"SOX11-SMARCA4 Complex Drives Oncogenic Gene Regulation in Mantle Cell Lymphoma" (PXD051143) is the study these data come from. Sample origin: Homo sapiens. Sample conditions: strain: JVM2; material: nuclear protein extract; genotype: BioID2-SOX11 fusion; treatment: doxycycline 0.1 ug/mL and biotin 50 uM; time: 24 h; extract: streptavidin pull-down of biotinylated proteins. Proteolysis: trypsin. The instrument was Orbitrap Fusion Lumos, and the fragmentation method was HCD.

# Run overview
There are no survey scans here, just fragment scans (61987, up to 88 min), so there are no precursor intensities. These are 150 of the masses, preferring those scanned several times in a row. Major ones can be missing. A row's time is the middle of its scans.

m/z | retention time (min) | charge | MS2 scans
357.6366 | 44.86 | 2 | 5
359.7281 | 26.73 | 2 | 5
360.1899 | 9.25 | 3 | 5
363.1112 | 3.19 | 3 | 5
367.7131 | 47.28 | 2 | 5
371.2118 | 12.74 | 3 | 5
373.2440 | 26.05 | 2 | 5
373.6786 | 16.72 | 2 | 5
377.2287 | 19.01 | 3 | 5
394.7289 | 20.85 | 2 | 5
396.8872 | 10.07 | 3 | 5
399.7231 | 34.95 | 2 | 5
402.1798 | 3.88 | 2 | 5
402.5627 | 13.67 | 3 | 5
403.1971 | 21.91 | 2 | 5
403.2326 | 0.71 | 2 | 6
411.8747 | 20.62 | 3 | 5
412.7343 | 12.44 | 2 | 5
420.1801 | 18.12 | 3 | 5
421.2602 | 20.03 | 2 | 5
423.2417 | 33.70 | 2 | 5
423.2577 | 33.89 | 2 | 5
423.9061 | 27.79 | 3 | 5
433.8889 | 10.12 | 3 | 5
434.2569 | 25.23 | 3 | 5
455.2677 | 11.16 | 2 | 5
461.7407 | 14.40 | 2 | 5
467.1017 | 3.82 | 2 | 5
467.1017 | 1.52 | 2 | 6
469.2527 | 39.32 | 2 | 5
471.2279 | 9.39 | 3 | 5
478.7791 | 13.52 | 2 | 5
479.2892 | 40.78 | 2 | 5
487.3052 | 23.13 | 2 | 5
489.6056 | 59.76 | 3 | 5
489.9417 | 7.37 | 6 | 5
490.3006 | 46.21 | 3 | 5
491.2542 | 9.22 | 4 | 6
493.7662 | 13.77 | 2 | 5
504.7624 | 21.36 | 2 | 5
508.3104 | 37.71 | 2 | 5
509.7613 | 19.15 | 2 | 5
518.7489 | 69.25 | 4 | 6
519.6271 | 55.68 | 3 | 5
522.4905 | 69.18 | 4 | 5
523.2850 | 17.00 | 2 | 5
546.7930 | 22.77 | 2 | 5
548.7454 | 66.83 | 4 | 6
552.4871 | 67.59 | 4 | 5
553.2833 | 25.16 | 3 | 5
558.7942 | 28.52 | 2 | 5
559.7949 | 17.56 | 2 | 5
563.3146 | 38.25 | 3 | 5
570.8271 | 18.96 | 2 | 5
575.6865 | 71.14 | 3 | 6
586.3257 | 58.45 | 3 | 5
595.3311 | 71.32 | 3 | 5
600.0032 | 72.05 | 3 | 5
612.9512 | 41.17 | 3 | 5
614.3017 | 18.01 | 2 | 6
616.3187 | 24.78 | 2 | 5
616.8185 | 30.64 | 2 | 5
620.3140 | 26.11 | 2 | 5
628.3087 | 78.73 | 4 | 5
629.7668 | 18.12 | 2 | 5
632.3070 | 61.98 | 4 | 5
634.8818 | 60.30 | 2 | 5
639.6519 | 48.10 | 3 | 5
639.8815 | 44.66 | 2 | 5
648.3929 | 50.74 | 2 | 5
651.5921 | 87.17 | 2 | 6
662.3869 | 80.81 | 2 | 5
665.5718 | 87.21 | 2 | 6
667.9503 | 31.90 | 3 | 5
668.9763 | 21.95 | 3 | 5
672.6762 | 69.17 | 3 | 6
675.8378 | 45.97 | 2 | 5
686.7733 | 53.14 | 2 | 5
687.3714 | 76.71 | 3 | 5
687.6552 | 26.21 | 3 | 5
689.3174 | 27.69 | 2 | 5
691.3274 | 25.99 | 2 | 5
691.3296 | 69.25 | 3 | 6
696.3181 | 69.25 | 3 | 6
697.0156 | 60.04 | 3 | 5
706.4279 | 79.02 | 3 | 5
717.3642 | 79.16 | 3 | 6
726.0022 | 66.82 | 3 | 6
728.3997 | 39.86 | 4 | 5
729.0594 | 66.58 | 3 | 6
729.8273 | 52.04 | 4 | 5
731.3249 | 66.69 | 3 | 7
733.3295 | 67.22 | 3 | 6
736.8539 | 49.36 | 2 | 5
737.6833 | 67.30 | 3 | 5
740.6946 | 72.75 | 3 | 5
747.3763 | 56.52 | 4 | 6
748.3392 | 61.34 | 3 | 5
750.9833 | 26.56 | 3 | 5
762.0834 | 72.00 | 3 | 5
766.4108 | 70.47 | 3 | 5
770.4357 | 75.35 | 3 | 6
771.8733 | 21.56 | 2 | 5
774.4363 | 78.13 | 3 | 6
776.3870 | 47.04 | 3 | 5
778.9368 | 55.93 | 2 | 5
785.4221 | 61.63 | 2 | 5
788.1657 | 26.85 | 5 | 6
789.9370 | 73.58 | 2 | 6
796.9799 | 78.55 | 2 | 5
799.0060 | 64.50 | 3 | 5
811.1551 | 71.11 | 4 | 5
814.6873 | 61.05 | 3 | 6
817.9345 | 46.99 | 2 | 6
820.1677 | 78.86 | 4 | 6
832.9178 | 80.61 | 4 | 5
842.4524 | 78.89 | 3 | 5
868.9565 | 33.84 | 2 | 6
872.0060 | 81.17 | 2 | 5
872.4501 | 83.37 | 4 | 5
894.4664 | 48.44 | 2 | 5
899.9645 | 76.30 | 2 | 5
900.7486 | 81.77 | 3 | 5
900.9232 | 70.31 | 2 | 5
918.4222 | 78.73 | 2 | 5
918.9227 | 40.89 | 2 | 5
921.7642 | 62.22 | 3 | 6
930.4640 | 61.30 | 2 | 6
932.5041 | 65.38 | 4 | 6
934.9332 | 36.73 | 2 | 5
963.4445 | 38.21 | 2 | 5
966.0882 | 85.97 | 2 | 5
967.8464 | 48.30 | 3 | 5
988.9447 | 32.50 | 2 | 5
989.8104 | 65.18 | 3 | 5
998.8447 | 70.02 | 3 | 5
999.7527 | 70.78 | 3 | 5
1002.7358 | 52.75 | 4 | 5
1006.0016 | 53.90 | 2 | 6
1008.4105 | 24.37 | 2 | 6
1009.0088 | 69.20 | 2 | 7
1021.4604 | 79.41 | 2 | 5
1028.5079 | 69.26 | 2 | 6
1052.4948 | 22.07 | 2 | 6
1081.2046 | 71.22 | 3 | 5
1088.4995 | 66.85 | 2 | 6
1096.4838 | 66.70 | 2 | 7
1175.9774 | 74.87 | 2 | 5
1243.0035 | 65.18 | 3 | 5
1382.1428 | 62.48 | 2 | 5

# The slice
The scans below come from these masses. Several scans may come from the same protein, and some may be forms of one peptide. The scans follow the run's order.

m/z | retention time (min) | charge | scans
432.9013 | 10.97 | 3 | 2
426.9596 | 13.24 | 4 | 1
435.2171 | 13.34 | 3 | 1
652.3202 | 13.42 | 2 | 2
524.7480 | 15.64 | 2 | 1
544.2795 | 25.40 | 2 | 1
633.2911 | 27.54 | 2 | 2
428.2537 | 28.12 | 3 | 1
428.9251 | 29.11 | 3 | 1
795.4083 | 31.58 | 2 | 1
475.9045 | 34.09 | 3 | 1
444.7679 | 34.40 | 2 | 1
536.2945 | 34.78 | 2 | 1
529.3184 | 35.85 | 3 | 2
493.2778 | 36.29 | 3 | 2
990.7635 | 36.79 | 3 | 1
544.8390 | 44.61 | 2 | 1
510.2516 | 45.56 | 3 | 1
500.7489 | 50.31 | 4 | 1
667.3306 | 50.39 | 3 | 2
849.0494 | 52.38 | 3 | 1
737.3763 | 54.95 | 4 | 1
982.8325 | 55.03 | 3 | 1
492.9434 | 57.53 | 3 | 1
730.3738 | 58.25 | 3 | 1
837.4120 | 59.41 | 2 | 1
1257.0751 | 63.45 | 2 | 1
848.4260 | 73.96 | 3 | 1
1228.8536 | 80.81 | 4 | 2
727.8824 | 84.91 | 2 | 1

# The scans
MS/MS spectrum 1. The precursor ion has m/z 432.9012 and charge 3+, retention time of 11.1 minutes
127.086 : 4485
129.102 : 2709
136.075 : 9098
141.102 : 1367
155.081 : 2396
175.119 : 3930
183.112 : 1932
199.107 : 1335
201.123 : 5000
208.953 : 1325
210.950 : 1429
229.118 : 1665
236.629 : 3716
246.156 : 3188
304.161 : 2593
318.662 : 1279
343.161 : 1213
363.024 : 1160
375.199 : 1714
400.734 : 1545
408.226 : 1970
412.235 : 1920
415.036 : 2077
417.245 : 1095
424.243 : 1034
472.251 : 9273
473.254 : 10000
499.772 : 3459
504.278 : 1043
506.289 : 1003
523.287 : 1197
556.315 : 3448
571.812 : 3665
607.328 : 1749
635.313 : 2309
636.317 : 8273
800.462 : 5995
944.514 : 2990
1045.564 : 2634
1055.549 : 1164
Match: GPPTGSPAESIKR - 0.90
Source protein: Ataxin-7 (ATXN7, O15265)
Annotation: y7 at 800.462 | a2 at 127.086 | y1 at 175.119 | y11++ at 571.812 | y9 at 944.514 | y10 at 1045.564 | b2 at 155.081 | y7++ at 400.734 | internal PTGS at 343.161 | y10++ at 523.287

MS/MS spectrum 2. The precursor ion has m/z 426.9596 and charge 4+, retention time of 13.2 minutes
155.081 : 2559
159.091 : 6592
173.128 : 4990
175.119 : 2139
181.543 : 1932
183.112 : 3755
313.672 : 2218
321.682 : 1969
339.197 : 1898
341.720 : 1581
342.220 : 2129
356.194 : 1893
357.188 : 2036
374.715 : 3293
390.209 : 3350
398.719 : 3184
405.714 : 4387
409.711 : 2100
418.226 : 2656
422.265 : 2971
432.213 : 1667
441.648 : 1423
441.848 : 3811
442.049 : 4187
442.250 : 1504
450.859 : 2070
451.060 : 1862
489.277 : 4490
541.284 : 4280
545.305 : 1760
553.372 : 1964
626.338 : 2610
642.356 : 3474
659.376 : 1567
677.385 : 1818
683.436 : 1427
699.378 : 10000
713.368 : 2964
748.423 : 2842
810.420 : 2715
Match: INHESQWPSHVSQR - 0.90
Source protein: AT-rich interactive domain-containing protein 1B (ARID1B, Q8NFD5)
Annotation: Imm-W at 159.091 | y4 at 489.277 | y7++ at 405.714 | y3 at 390.209 | y6 at 713.368 | y7 at 810.420 | y5 at 626.338 | y5++ at 313.672 | y1 at 175.119 | y6++ at 357.188

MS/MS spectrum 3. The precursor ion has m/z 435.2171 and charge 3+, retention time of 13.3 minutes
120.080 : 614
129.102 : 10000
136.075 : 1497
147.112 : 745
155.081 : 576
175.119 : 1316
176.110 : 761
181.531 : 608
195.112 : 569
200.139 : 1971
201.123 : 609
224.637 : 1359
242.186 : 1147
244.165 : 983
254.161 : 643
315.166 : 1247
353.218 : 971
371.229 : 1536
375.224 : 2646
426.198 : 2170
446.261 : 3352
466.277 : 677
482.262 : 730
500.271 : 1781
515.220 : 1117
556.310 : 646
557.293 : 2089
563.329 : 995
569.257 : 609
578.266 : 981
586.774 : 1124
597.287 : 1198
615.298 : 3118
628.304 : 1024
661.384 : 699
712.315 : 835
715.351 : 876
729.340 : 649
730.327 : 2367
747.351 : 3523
Match: KLEEDDQAKDI - 0.99
Source protein: YEATS domain-containing protein 4 (YEATS4, O95619)
Annotation: y4 at 446.261 | b5 at 615.298 | y3 at 375.224 | b6 at 730.327 | y5-NH3 at 557.293 | internal AK at 200.139 | b4 at 500.271 | b3 at 371.229 | internal AKD at 315.166 | b5-H2O at 597.287 | b2 at 242.186 | b10++ at 586.774 | b10-NH3++ at 578.266 | b3-H2O at 353.218 | b6-H2O at 712.315 | b4-H2O at 482.262 | y5-H2O at 556.310

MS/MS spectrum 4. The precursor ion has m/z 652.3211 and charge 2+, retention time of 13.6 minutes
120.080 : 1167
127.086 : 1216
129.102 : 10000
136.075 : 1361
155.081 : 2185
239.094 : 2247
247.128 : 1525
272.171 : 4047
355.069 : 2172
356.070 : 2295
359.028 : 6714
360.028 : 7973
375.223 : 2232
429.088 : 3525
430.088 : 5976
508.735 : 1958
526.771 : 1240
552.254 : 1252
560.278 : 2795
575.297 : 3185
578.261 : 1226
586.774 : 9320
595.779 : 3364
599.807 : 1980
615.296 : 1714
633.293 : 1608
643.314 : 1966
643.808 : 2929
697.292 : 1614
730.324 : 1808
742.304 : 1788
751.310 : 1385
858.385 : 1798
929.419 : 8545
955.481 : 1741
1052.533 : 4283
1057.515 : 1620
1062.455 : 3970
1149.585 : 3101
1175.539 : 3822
Same neutral mass as scan 3, at another charge and at about the same time. The peaks in common include scan 3's b5, b6, b10++ and y3.
Match: KLEEDDQAKDI - 0.99
Source protein: YEATS domain-containing protein 4 (YEATS4, O95619)
Annotation: b10++ at 586.774 | b8 at 929.419 | y9 at 1062.455 | y10 at 1175.539 | precursor-NH3++ at 643.808 | y3 at 375.223 | precursor-H2O++ at 643.314 | b6 at 730.324 | b7 at 858.385 | b5 at 615.296 | b9 at 1057.515 | y2 at 247.128 | b10-NH3++ at 578.261

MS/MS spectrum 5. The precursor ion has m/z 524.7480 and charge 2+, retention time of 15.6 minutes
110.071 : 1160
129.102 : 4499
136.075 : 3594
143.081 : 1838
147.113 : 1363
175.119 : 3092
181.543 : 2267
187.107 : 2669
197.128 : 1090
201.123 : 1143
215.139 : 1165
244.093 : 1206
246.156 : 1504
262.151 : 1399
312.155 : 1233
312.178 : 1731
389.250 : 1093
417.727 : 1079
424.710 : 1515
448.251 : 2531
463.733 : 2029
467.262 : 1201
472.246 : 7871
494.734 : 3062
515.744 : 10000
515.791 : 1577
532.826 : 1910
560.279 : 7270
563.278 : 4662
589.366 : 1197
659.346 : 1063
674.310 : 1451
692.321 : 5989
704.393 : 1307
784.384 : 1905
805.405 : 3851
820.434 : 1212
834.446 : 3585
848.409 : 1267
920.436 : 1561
Match: QDIEDSVSR - 0.99
Source protein: RNA helicase aquarius (AQR, O60306)
Annotation: precursor-H2O++ at 515.744 | y6 at 692.321 | y5 at 563.278 | y7 at 805.405 | y1 at 175.119 | y4 at 448.251 | y8 at 920.436 | y6-H2O at 674.310 | y2 at 262.151 | b2 at 244.093

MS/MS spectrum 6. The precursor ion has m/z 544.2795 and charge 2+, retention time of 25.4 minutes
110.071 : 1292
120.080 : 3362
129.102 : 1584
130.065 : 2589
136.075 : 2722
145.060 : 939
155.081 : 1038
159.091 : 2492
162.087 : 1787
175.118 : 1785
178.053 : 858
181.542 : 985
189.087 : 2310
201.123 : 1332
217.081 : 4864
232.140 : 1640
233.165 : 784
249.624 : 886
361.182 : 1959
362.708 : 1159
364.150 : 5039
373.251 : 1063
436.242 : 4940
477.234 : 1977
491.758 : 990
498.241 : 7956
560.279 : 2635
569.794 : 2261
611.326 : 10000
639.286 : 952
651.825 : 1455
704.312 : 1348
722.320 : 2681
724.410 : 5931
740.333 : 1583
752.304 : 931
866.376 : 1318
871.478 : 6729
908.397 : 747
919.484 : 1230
Match: SEFLLHEGR - 0.99
Source protein: AT-rich interactive domain-containing protein 1B (ARID1B, Q8NFD5)
Annotation: y5 at 611.326 | y4 at 498.241 | y7 at 871.478 | y6 at 724.410 | b3 at 364.150 | y7++ at 436.242 | b2 at 217.081 | Imm-F at 120.080 | a2 at 189.087 | b4 at 477.234 | y3 at 361.182 | y1 at 175.118 | y2 at 232.140 | Imm-H at 110.071 | y6++ at 362.708 | y8-H2O++ at 491.758 | y4++ at 249.624

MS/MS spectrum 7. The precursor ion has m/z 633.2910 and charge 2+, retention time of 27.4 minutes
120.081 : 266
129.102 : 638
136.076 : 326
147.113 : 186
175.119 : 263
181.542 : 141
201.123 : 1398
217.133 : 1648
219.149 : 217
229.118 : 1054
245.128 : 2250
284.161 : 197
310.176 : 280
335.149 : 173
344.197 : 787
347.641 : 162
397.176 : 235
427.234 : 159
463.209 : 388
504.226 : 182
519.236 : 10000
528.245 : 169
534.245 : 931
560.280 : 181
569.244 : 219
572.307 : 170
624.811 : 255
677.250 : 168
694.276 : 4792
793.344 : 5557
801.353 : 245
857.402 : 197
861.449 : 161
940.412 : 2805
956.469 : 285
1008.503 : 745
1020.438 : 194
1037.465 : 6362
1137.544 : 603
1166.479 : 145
Match: VEPFVC(cam)AQC(cam)R - 0.99
Source protein: Transcriptional repressor p66-beta (GATAD2B, Q8WXI9)
Annotation: y8++ at 519.236 | y8 at 1037.465 | y6 at 793.344 | y5 at 694.276 | y7 at 940.412 | internal PF at 245.128 | internal PF-CO at 217.133 | a2 at 201.123 | b2 at 229.118 | y4 at 534.245 | internal PFV at 344.197 | y3 at 463.209 | Imm-F at 120.081 | y1 at 175.119 | y6++ at 397.176 | y8-NH3 at 1020.438 | internal PFVC(cam) at 504.226 | y2 at 335.149 | b5 at 572.307 | y5-NH3 at 677.250 | y5++ at 347.641
Probable second peptide in the scan: KESYSVYVYK/2 at m/z 633.32, with y1 at 147.113 | y2 at 310.176 | b7 at 857.402 | b8 at 956.469 | y8 at 1008.503 | y9 at 1137.544

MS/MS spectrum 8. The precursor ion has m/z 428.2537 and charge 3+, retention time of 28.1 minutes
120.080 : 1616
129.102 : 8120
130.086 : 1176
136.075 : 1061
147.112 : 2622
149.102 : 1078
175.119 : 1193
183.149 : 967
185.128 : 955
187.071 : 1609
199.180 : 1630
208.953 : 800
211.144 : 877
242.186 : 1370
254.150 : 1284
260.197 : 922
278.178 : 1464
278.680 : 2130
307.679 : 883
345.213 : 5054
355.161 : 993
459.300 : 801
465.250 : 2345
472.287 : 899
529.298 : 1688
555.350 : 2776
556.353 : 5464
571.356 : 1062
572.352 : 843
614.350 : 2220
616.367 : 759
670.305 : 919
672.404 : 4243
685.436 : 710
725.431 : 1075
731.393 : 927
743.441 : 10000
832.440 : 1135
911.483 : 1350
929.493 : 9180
Match: KSSRLPP(ox)EKPK - 0.25 / KSSRLPPEKP(ox)K - 0.10
Too few site-determining ions to place the modification firmly.
Source protein: Mediator of RNA polymerase II transcription subunit 1 (MED1, Q15648), if the peptide is right
Annotation, taking the likeliest candidate: y1-H2O at 129.102 | y1 at 147.112 | y5 at 614.350 | y1-NH3 at 130.086 | y5++ at 307.679 | b5 at 572.352

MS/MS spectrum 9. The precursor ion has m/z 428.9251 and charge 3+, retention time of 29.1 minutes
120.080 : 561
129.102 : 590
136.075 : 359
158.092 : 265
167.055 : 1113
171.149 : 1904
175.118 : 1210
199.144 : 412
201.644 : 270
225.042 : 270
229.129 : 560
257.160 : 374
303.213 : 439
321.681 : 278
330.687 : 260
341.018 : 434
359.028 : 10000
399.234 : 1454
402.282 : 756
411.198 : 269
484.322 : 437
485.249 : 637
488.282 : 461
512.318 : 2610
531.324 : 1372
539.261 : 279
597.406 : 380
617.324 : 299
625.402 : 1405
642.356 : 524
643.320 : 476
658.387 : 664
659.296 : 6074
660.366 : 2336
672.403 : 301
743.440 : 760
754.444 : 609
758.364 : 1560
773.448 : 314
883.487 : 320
Match: RIELLEEVKR - 0.99
Source protein: RNA helicase aquarius (AQR, O60306)
Annotation: b4 at 512.318 | y5 at 660.366 | b3 at 399.234 | b5 at 625.402 | y4 at 531.324 | y1 at 175.118 | y3 at 402.282 | b6 at 754.444 | y5-H2O at 642.356 | y2 at 303.213 | a4 at 484.322 | a5 at 597.406 | y4-H2O++ at 257.160 | b7 at 883.487 | y6 at 773.448 | y5-H2O++ at 321.681 | y3++ at 201.644 | y1-NH3 at 158.092 | y5++ at 330.687

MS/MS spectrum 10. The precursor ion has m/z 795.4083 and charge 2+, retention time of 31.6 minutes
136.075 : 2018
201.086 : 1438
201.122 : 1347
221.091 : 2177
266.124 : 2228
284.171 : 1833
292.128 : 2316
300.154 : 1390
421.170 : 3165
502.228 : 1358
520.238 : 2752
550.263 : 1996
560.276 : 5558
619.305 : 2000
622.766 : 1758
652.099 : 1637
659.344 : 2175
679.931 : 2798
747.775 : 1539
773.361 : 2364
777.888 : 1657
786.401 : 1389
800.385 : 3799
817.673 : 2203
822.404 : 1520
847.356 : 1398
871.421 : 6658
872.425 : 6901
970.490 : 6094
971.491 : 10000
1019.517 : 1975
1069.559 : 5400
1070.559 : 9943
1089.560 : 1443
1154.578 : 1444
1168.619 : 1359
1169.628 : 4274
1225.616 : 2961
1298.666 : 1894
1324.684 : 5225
Match: GYAEVVVASENSVHK isolated at M+1 - 0.90
Source protein: Cleavage and polyadenylation specificity factor subunit 7 (CPSF7, Q8N684)
Annotation: y9 M+1 at 971.491 | y10 M+1 at 1070.559 | y8 M+1 at 872.425 | y8 at 871.421 | y9 at 970.490 | y10 at 1069.559 | y11 M+1 at 1169.628 | y7 at 800.385 | b4 at 421.170 | b5 at 520.238 | b3 at 292.128 | b2 at 221.091 | Imm-Y at 136.075 | b6 at 619.305 | y2 at 284.171 | internal AEV at 300.154 | y11 at 1168.619 | b5-H2O at 502.228

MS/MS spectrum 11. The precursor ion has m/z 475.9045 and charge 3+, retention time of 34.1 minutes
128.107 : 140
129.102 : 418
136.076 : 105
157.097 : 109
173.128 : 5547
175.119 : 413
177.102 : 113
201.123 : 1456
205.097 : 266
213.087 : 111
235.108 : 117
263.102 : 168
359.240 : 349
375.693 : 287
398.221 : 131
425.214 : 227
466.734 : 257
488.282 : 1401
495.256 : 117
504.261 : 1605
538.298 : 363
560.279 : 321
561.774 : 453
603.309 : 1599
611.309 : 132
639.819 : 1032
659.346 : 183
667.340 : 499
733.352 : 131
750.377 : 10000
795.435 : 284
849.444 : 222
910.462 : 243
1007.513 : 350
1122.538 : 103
Match: FGVDPDKELSYR - 0.99
Source protein: Cyclin-T1 (CCNT1, O60563)
Annotation: y8++ at 504.261 | y11++ at 639.819 | y5 at 667.340 | y9++ at 561.774 | y1 at 175.119 | y4 at 538.298 | y8 at 1007.513 | y6 at 795.435 | b2 at 205.097 | y7 at 910.462 | y3 at 425.214 | y10++ at 611.309 | y6++ at 398.221 | y8-H2O++ at 495.256 | a2 at 177.102 | Imm-Y at 136.076 | y9 at 1122.538
Probable second peptide in the scan: TVFDEAIR/2 at m/z 475.75, with b2 at 201.123 | y3 at 359.240 | y4 at 488.282 | y5 at 603.309 | y6 at 750.377 | y7 at 849.444

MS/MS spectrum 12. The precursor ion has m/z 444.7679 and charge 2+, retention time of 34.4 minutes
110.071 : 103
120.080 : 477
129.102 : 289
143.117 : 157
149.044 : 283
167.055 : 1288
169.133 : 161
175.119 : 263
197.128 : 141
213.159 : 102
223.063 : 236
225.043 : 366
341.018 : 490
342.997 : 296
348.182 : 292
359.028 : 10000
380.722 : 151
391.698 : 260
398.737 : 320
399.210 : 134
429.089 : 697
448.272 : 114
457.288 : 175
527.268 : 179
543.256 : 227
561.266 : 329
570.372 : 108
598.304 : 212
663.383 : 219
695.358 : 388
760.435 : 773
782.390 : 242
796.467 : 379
Match: KPLDLFR - 0.90
Source protein: AT-rich interactive domain-containing protein 1B (ARID1B, Q8NFD5)
Annotation: y6 at 760.435 | Imm-F at 120.080 | y1 at 175.119 | y5 at 663.383 | y6++ at 380.722
Probable second peptide in the scan: ESSKFPFGISPAQSHR/4 at m/z 444.48, with y3 at 399.210 | y4 at 527.268 | y5 at 598.304 | y6 at 695.358 | y7 at 782.390

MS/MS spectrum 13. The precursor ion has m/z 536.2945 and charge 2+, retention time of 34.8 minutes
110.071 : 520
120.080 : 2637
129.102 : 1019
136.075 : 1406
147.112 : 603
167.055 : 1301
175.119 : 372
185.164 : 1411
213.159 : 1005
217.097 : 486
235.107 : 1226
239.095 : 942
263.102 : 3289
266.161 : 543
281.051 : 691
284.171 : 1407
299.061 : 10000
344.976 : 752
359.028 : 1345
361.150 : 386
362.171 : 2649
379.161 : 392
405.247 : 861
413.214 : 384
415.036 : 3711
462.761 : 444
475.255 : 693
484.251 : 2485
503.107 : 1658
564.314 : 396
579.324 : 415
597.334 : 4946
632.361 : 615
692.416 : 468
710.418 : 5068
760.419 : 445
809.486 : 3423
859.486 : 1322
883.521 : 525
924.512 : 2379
Match: FDVLLAEHK - 0.99
Source protein: Ataxin-7 (ATXN7, O15265)
Annotation: y6 at 710.418 | y5 at 597.334 | y7 at 809.486 | b2 at 263.102 | b3 at 362.171 | Imm-F at 120.080 | y4 at 484.251 | y8 at 924.512 | internal VL-CO at 185.164 | y2 at 284.171 | a2 at 235.107 | y1-H2O at 129.102 | internal VL at 213.159 | y7++ at 405.247 | b4 at 475.255 | y1 at 147.112 | y2-H2O at 266.161 | Imm-H at 110.071 | y8++ at 462.761 | y5-H2O at 579.324 | y3 at 413.214

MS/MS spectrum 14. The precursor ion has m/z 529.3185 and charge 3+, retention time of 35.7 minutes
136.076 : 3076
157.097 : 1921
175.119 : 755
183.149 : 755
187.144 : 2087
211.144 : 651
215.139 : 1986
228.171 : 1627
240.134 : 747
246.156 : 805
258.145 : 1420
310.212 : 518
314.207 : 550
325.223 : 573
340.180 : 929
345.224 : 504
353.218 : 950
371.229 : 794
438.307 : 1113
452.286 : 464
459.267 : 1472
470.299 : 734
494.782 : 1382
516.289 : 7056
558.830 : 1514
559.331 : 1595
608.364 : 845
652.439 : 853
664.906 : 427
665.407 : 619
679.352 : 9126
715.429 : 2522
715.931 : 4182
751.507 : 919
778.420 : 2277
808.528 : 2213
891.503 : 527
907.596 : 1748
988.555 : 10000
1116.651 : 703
Match: GVTIVKPIVYGNVAR - 0.99
Source protein: YEATS domain-containing protein 4 (YEATS4, O95619)
Annotation: y9 at 988.555 | y6 at 679.352 | y5 at 516.289 | y13++ M+1 at 715.931 | Imm-Y at 136.076 | y13++ at 715.429 | y7 at 778.420 | b8 at 808.528 | internal TI-CO at 187.144 | internal TI at 215.139 | b2 at 157.097 | b9 at 907.596 | internal VK at 228.171 | y10++ M+1 at 559.331 | y10++ at 558.830 | y4 at 459.267 | b3 at 258.145 | y9++ at 494.782 | internal IVKP at 438.307 | b4-H2O at 353.218 | y6++ at 340.180 | y11++ at 608.364 | y2 at 246.156 | b4 at 371.229 | y1 at 175.119 | internal PI-CO at 183.149 | b3-H2O at 240.134 | b5 at 470.299 | y10 at 1116.651 | internal PI at 211.144 | y12++ M+1 at 665.407 | internal VKP at 325.223 | internal VTI at 314.207 | y8 at 891.503 | internal PIV at 310.212 | y3 at 345.224 | b5-H2O at 452.286 | y12++ at 664.906

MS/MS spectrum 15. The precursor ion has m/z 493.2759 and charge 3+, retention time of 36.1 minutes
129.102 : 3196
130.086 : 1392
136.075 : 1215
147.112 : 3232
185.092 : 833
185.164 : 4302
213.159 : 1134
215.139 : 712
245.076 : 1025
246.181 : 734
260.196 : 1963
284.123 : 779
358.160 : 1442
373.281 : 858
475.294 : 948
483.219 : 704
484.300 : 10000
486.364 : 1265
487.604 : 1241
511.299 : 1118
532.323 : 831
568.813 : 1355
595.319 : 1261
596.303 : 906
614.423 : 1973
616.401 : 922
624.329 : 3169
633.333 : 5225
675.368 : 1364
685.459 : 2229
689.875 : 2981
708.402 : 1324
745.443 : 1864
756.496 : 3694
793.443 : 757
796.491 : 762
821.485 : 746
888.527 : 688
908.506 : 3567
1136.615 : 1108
Match: VIEDIYEKEIVK - 0.99
Source protein: RNA helicase aquarius (AQR, O60306)
Annotation: y10++ at 633.333 | a2 at 185.164 | y7 at 908.506 | y1 at 147.112 | y1-H2O at 129.102 | y10-H2O++ at 624.329 | y11++ at 689.875 | y6 at 745.443 | internal IED at 358.160 | y1-NH3 at 130.086 | y9++ at 568.813 | precursor-NH3+++ at 487.604 | Imm-Y at 136.075 | b2 at 213.159 | y8++ at 511.299 | y9 at 1136.615 | internal ED at 245.076 | y5 at 616.401 | y2 at 246.181
Probable second peptide in the scan: QTAAQLILK/2 at m/z 493.30, with y2 at 260.196 | y3 at 373.281 | y4 at 486.364 | y5 at 614.423 | y6 at 685.459 | y7 at 756.496

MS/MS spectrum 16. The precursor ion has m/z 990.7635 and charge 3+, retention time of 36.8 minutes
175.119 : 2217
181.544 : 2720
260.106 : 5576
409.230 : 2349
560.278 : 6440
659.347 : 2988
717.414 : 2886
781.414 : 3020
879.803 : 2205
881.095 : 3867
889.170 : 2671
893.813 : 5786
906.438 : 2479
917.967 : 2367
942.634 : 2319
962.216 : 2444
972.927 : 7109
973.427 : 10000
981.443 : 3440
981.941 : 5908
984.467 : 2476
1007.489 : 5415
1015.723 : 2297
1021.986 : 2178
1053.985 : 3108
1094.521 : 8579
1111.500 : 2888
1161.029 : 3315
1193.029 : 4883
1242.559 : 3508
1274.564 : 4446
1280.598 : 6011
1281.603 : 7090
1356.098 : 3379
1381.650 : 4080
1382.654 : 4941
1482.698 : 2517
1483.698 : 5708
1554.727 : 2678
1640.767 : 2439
Match: VC(cam)YYYDGDIGN(deam)YYYGQGHPM(ox)KPHR - 0.50 / VC(cam)YYYDGDIGNYYYGQ(deam)GHPM(ox)KPHR - 0.15
Source protein: Histone deacetylase 2 (HDAC2, Q92769), if the peptide is right
Annotation, taking the likeliest candidate: b2 at 260.106 | y20++ at 1193.029 | y21++ at 1274.564 | y21-CH4SO++ at 1242.559 | y22++ at 1356.098 | y20-CH4SO++ at 1161.029 | y18++ at 1053.985 | y6 at 781.414 | y19++ at 1111.500 | y3 at 409.230 | y1 at 175.119 | y18-CH4SO++ at 1021.986

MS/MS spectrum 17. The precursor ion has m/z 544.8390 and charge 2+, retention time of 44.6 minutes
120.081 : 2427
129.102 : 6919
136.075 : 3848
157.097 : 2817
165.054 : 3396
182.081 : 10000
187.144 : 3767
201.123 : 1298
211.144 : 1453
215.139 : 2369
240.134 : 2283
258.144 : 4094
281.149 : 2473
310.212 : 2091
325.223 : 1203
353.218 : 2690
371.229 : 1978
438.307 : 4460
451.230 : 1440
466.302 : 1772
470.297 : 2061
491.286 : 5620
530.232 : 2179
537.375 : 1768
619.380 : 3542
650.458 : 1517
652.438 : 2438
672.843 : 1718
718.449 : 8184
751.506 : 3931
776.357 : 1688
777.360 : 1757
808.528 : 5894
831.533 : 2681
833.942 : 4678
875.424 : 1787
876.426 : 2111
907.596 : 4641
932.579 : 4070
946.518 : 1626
Against scan 14, this peptide measures about 497.27 Da lighter. Shared peaks include that scan's b2, b3, b4, b5, b8 and b9. Shifted by that mass: scan 14's y6 to 182.081 (y1 here), y7 to 281.149 (y2 here), y9 to 491.286 (y4 here), y10 to 619.380 (y5 here).
Match: GVTIVKPIVY - 0.99
Source protein: YEATS domain-containing protein 4 (YEATS4, O95619)
Annotation: y1 at 182.081 | y6 at 718.449 | a2 at 129.102 | b8 at 808.528 | y4 at 491.286 | b9 at 907.596 | internal IVKP at 438.307 | b3 at 258.144 | y8 at 932.579 | Imm-Y at 136.075 | internal TI-CO at 187.144 | y5 at 619.380 | b2 at 157.097 | b4-H2O at 353.218 | y7 at 831.533 | y2 at 281.149 | internal TI at 215.139 | b3-H2O at 240.134 | internal PIV at 310.212 | b5 at 470.297 | b4 at 371.229 | internal PI at 211.144 | internal VT at 201.123 | internal VKP at 325.223

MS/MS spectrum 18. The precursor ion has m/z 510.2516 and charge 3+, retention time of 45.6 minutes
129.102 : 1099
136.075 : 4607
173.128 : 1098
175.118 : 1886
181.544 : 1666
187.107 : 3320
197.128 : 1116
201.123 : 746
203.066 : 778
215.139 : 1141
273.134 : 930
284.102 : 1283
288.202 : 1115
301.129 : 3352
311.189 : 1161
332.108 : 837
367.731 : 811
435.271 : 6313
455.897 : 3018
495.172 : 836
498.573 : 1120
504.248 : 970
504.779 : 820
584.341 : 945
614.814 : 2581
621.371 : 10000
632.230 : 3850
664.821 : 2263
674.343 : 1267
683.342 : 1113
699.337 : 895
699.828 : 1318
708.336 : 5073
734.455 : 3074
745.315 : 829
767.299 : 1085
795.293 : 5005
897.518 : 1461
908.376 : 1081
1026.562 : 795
Match: YHSDEYIK(cm)FLR - 0.75
Source protein: Histone deacetylase 2 (HDAC2, Q92769), if the peptide is right
Annotation: y4 at 621.371 | y3 at 435.271 | b6 at 795.293 | Imm-Y at 136.075 | b5 at 632.230 | b2 at 301.129 | y5 at 734.455 | y10+++ at 455.897 | y9++ at 614.814 | y1 at 175.118 | y6 at 897.518 | y10-H2O++ at 674.343 | y4++ at 311.189 | y2 at 288.202 | y10++ at 683.342 | a6 at 767.299 | b7 at 908.376 | precursor-H2O+++ at 504.248 | a2 at 273.134 | internal SDE at 332.108 | internal SDEY at 495.172 | y7-H2O++ at 504.779 | y5++ at 367.731 | y7 at 1026.562 | internal SD at 203.066

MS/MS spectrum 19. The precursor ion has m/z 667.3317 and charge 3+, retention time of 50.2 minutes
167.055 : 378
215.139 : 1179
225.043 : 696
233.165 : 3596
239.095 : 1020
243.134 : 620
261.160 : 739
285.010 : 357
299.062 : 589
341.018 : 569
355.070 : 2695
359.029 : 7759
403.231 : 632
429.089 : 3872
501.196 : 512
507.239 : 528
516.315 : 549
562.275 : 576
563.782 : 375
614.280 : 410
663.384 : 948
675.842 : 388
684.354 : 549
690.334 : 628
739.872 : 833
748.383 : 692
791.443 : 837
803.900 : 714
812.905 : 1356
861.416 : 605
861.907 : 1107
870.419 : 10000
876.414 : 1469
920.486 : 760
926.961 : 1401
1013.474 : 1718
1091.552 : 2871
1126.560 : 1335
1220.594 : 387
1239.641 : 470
Match: FIDEQQILHWQHYSR - 0.99
Source protein: Mediator of RNA polymerase II transcription subunit 31 (MED31, Q9Y3C7)
Annotation: y13++ at 870.419 | a2 at 233.165 | y7 at 1013.474 | y6 at 876.414 | y14++ at 926.961 | y12++ at 812.905 | y8 at 1126.560 | y13-NH3++ at 861.907 | y11-NH3++ at 739.872 | b2 at 261.160 | y12-H2O++ at 803.900 | y11++ at 748.383 | y5 at 690.334 | b13-NH3++ at 861.416 | y4 at 562.275 | y10++ at 684.354 | y7++ at 507.239 | internal DEQQ at 501.196 | y9 at 1239.641 | y10-NH3++ at 675.842 | y8++ at 563.782

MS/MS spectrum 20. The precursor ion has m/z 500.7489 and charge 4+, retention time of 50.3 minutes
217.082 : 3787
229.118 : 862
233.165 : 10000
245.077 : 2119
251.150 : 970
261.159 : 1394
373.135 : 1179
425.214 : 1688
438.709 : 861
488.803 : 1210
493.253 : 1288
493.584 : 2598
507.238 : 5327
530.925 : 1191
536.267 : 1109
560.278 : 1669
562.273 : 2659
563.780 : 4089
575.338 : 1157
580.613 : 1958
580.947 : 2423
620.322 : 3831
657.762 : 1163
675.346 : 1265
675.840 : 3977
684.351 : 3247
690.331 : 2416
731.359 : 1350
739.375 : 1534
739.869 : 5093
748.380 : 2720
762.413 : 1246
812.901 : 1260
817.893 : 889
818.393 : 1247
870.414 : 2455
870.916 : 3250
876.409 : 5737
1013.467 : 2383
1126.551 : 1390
Same neutral mass as scan 19, at another charge and at about the same time. Recurring here: scan 19's y7, y7++, y8, y8++, y10++, y11++, y12++ and y13++.
Match: FIDEQQILHWQHYSR - 0.99
Source protein: Mediator of RNA polymerase II transcription subunit 31 (MED31, Q9Y3C7)
Annotation: a2 at 233.165 | y6 at 876.409 | y7++ at 507.238 | y11-NH3++ at 739.869 | y8++ at 563.780 | y10-NH3++ at 675.840 | y9++ at 620.322 | internal DE-CO at 217.082 | y13++ M+1 at 870.916 | y10++ at 684.351 | y11++ at 748.380 | y4 at 562.273 | y13++ at 870.414 | y13+++ M+1 at 580.947 | y5 at 690.331 | y7 at 1013.467 | internal DE at 245.077 | y13+++ at 580.613 | y3 at 425.214 | y11-H2O++ at 739.375 | b2 at 261.159 | y8 at 1126.551 | y10-H2O++ at 675.346 | y12++ at 812.901 | internal DEQ at 373.135 | internal LH at 251.150 | internal ID at 229.118 | y6++ at 438.709

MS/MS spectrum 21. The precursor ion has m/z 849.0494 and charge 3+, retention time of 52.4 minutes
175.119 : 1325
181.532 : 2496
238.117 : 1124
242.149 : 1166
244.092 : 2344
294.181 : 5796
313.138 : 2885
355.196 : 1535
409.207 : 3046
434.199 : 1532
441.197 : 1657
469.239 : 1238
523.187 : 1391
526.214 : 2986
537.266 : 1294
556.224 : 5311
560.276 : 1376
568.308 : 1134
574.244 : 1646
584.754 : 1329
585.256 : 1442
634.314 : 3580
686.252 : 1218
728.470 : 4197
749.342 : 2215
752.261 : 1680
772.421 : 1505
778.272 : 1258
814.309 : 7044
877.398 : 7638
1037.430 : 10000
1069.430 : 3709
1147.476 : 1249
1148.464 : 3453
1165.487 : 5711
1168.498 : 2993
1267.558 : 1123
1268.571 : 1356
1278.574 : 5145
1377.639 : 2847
Match: VM(ox)EM(ox)YQPSAVVLQC(cam)GADSLSGDR - 0.99
Source protein: Histone deacetylase 2 (HDAC2, Q92769)
Annotation: y10 at 1037.430 | y9 at 877.398 | b6 at 814.309 | y11 at 1165.487 | y12 at 1278.574 | b9 at 1069.430 | y6 at 634.314 | y11-NH3 at 1148.464 | b10 at 1168.498 | y13 at 1377.639 | internal GAD at 244.092 | y7 at 749.342 | y11-H2O++ at 574.244 | internal PSAV at 355.196 | y4 at 434.199 | b4 at 523.187 | b11 M+1 at 1268.571 | y1 at 175.119 | y11-H2O at 1147.476 | b5 at 686.252 | internal LQ at 242.149 | b11 at 1267.558

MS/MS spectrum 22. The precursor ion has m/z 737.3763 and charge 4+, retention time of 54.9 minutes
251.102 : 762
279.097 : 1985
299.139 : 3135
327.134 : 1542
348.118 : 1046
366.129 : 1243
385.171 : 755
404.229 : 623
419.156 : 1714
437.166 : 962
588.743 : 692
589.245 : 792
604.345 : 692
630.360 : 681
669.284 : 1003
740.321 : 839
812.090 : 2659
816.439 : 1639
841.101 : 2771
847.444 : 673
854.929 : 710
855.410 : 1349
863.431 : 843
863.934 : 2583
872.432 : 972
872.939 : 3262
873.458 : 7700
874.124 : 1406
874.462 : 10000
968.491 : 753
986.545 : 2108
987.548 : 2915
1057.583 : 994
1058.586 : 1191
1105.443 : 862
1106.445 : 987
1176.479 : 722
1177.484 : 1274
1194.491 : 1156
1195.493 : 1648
Match: YYVSPSDLLDDKTASPIILHENNVSR - 0.60
Source protein: Mediator of RNA polymerase II transcription subunit 1 (MED1, Q15648), if the peptide is right
Annotation: a2 at 299.139 | y23+++ at 841.101 | y22+++ at 812.090 | b2 at 327.134 | y24+++ at 874.124 | y7 at 855.410 | y8 at 968.491

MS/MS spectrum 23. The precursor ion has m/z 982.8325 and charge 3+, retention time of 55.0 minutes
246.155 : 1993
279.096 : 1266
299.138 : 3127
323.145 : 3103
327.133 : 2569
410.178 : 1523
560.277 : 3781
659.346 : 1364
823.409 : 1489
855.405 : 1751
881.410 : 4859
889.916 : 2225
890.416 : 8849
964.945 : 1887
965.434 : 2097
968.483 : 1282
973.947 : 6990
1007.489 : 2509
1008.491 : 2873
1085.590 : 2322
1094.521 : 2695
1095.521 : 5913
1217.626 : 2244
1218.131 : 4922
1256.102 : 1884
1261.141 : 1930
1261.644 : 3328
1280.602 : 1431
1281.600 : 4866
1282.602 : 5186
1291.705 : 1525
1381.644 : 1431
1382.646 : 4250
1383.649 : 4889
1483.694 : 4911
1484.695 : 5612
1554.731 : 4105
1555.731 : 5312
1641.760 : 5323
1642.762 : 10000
Match: YYVSPSDLLDDKTASPIILHENNVSR - 0.60
Source protein: Mediator of RNA polymerase II transcription subunit 1 (MED1, Q15648), if the peptide is right
Annotation: y22++ M+1 at 1218.131 | y23++ M+1 at 1261.644 | a2 at 299.138 | b2 at 327.133 | y22++ at 1217.626 | y23++ at 1261.141 | y7 at 855.405 | y11 at 1291.705 | y8 at 968.483
Probable second peptide in the scan: NAHSATTWSGQYVGGAEAR/2 at m/z 981.95, with y2 at 246.155 | b3 at 323.145 | b4 at 410.178 | y6 at 560.277 | y7 at 659.346 | y10 at 1007.489 | y11 at 1094.521 | y12 at 1280.602 | y13 at 1381.644

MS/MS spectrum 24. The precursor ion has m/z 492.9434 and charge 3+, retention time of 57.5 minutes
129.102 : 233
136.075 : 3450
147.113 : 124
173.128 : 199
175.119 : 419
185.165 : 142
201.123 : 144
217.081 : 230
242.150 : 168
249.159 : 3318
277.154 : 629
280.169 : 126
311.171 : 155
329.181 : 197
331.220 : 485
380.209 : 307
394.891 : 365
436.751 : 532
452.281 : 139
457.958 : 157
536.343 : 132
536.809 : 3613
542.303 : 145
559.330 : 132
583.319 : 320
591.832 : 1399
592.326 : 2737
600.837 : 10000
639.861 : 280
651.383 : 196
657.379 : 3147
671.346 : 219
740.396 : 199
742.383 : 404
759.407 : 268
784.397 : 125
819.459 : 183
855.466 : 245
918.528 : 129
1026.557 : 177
Match: YLQSLLAEVERR - 0.99
Source protein: Luc7-like protein 3 (LUC7L3, O95232)
Annotation: y10++ at 600.837 | y9++ at 536.809 | Imm-Y at 136.075 | a2 at 249.159 | y11++ at 657.379 | y10-NH3++ at 592.326 | y10-H2O++ at 591.832 | b2 at 277.154 | y7++ at 436.751 | y2 at 331.220 | y1 at 175.119 | y6-NH3 at 742.383 | y6++ at 380.209 | y6 at 759.407 | y7-NH3 at 855.466 | y5-NH3 at 671.346 | internal SL-CO at 173.128 | internal LQS at 329.181 | internal LQ at 242.150 | internal LQS-H2O at 311.171 | y4-NH3 at 542.303 | internal SL at 201.123 | y4 at 559.330 | y4++ at 280.169

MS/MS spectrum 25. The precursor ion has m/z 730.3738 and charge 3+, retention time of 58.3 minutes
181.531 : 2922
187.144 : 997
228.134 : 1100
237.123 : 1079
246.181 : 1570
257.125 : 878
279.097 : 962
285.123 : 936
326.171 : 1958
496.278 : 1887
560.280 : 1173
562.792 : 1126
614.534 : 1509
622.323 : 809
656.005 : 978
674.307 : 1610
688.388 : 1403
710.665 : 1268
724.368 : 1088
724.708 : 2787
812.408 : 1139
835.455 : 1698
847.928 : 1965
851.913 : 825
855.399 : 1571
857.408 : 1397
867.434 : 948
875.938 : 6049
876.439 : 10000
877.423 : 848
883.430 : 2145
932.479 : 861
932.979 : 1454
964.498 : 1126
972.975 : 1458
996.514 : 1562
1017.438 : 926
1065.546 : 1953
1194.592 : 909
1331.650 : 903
Match: (pyro)-QLTLGAYKHETEFAELEVK - 0.99
Source protein: YEATS domain-containing protein 4 (YEATS4, O95619)
Annotation: y15++ M+1 at 876.439 | y15++ at 875.938 | precursor-H2O+++ M+1 at 724.708 | b3 at 326.171 | y9 at 1065.546 | b5 at 496.278 | y7 at 835.455 | y2 at 246.181 | y16++ M+1 at 932.979 | y6 at 688.388 | b10++ at 562.792 | y8 at 964.498 | precursor-H2O+++ at 724.368 | y10 at 1194.592 | y11 at 1331.650 | y16++ at 932.479

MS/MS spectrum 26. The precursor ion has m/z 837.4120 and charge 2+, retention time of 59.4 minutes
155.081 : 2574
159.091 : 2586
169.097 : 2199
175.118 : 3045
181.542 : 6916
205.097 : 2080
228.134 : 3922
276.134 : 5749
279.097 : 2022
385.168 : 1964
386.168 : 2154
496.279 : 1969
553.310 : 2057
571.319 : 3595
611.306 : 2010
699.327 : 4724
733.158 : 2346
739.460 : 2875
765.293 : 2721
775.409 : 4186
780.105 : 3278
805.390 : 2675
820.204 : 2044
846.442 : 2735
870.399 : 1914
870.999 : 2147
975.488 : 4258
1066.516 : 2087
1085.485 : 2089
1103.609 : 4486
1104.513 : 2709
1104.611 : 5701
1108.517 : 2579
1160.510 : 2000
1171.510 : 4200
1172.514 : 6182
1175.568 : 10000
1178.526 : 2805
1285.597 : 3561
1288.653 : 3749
Match: DAAQLAEEAGFPEVAR - 0.99
Source protein: G patch domain and ankyrin repeat-containing protein 1 (GPANK1, O95872)
Annotation: y11 at 1175.568 | internal AGF at 276.134 | b7 at 699.327 | y9 at 975.488 | y7 at 775.409 | y12 at 1288.653 | y5 at 571.319 | y1 at 175.118 | y8 at 846.442 | b4 at 386.168 | b11-H2O at 1085.485 | y5-H2O at 553.310

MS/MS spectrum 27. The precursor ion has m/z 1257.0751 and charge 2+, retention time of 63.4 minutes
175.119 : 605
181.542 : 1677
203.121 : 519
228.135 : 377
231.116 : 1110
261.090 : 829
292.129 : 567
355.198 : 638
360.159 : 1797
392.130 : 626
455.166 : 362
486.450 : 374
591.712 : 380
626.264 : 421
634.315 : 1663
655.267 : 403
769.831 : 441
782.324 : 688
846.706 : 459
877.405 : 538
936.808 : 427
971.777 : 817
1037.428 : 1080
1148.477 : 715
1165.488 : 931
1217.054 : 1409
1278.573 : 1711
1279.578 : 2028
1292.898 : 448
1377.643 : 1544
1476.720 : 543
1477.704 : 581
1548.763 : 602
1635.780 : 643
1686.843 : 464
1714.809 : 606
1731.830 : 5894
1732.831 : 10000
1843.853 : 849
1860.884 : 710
Against scan 21, the neutral mass is about 31.99 Da lighter. Shared peaks include scan 21's y1, y6, y9, y11, y12 and y13. Shifted by that mass: scan 21's b6 to 782.324.
Match: VMEMYQPSAVVLQC(cam)GADSLSGDR - 0.99
Source protein: Histone deacetylase 2 (HDAC2, Q92769)
Annotation: y17 M+1 at 1732.831 | y17 at 1731.830 | y12 M+1 at 1279.578 | b3 at 360.159 | y12 at 1278.573 | y6 at 634.315 | y13 at 1377.643 | b2 at 231.116 | y11 at 1165.488 | internal ME at 261.090 | b6 at 782.324 | internal PSAV at 355.198 | internal MEM at 392.130 | y17-NH3 at 1714.809 | y1 at 175.119 | internal YQ at 292.129 | b13 at 1476.720 | y9 at 877.405 | a2 at 203.121

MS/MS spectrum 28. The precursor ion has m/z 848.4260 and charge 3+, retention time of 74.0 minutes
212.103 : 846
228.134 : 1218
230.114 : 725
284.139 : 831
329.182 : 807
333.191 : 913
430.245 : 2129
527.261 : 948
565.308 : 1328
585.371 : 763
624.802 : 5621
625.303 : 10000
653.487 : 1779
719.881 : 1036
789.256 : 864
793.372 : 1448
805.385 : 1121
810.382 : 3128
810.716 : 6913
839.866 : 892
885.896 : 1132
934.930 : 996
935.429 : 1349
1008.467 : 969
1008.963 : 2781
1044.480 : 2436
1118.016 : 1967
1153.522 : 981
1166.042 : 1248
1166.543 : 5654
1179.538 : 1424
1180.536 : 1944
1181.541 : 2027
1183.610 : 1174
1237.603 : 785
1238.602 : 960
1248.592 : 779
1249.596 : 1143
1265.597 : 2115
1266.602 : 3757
Match: no peptide assigned

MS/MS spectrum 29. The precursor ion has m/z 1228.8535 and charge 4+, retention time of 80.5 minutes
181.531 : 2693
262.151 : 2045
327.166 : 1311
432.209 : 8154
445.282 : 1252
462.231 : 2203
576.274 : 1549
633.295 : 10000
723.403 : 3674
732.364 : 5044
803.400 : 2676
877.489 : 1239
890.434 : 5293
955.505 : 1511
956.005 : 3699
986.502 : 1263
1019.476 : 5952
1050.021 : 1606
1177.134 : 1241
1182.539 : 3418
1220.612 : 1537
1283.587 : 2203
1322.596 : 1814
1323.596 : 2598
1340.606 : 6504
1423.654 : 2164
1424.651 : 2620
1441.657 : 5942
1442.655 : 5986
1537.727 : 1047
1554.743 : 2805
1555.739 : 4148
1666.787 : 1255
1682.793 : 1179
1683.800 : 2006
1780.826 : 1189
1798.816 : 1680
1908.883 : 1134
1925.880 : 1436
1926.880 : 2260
Match: not identified

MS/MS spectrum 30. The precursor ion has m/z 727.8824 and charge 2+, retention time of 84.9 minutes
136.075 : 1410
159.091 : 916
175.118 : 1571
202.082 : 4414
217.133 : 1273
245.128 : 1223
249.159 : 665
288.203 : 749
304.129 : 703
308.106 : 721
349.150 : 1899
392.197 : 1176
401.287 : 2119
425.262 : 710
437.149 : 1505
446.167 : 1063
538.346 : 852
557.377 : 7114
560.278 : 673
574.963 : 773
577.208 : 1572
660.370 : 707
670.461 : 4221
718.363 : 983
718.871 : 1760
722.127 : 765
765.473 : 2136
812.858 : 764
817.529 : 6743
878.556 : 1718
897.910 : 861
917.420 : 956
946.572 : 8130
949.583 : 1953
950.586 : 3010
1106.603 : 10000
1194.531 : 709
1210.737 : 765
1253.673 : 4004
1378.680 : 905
Match: (pyro)-QGYNMLNLLIHR - 0.90
Source protein: Pre-mRNA-processing-splicing factor 8 (PRPF8, Q6P2Q9)
Annotation: y6 at 765.473 | precursor-H2O++ at 718.871 | y7 at 878.556 | b5 at 577.208 | y1 at 175.118 | Imm-Y at 136.075 | b4 at 446.167 | b8 at 917.420 | y4 at 538.346 | y3 at 425.262 | a3 at 304.129

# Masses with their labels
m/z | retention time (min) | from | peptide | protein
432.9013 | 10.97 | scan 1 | GPPTGSPAESIKR | ATXN7
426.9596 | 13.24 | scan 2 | INHESQWPSHVSQR | ARID1B
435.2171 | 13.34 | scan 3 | KLEEDDQAKDI | YEATS4
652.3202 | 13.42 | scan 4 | KLEEDDQAKDI | YEATS4
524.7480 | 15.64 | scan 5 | QDIEDSVSR | AQR
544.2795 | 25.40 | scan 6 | SEFLLHEGR | ARID1B
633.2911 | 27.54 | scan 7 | VEPFVC(cam)AQC(cam)R | GATAD2B
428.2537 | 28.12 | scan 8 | KSSRLPP(ox)EKPK (only a guess) | MED1, if the peptide is right
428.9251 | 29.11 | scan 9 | RIELLEEVKR | AQR
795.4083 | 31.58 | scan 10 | GYAEVVVASENSVHK isolated at M+1 | CPSF7
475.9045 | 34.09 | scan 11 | FGVDPDKELSYR | CCNT1
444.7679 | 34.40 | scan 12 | KPLDLFR | ARID1B
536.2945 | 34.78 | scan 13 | FDVLLAEHK | ATXN7
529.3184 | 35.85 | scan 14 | GVTIVKPIVYGNVAR | YEATS4
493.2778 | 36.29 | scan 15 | VIEDIYEKEIVK | AQR
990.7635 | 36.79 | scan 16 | VC(cam)YYYDGDIGN(deam)YYYGQGHPM(ox)KPHR (only a guess) | HDAC2, if the peptide is right
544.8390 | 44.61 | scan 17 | GVTIVKPIVY | YEATS4
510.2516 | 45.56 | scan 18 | YHSDEYIK(cm)FLR (uncertain) | HDAC2, if the peptide is right
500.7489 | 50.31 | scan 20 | FIDEQQILHWQHYSR | MED31
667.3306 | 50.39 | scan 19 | FIDEQQILHWQHYSR | MED31
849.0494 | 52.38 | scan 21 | VM(ox)EM(ox)YQPSAVVLQC(cam)GADSLSGDR | HDAC2
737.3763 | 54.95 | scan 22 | YYVSPSDLLDDKTASPIILHENNVSR (uncertain) | MED1, if the peptide is right
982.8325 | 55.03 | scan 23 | YYVSPSDLLDDKTASPIILHENNVSR (uncertain) | MED1, if the peptide is right
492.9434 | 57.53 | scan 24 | YLQSLLAEVERR | LUC7L3
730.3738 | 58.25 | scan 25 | (pyro)-QLTLGAYKHETEFAELEVK | YEATS4
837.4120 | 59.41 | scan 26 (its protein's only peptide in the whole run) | DAAQLAEEAGFPEVAR | GPANK1 (rests on one peptide)
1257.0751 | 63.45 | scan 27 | VMEMYQPSAVVLQC(cam)GADSLSGDR | HDAC2
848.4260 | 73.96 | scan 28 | unknown | -
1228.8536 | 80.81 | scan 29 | unknown | -
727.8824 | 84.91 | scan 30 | (pyro)-QGYNMLNLLIHR | PRPF8

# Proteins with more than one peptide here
- Scans 1 and 13: 2 peptides of Ataxin-7 (ATXN7, O15265). These scans cover residues 382-390 and 778-790 of its 892 residues.
- Scans 2, 6 and 12: 3 peptides of AT-rich interactive domain-containing protein 1B (ARID1B, Q8NFD5). These scans cover residues 1166-1172, 1576-1589 and 2283-2291 of its 2319 residues.
- Scans 3, 4, 14, 17 and 25: 4 peptides of YEATS domain-containing protein 4 (YEATS4, O95619). These scans cover residues 18-32, 160-178 and 217-227 of its 227 residues.
- Scans 5, 9 and 15: 3 peptides of RNA helicase aquarius (AQR, O60306). These scans cover residues 45-56, 483-491 and 905-914 of its 1485 residues.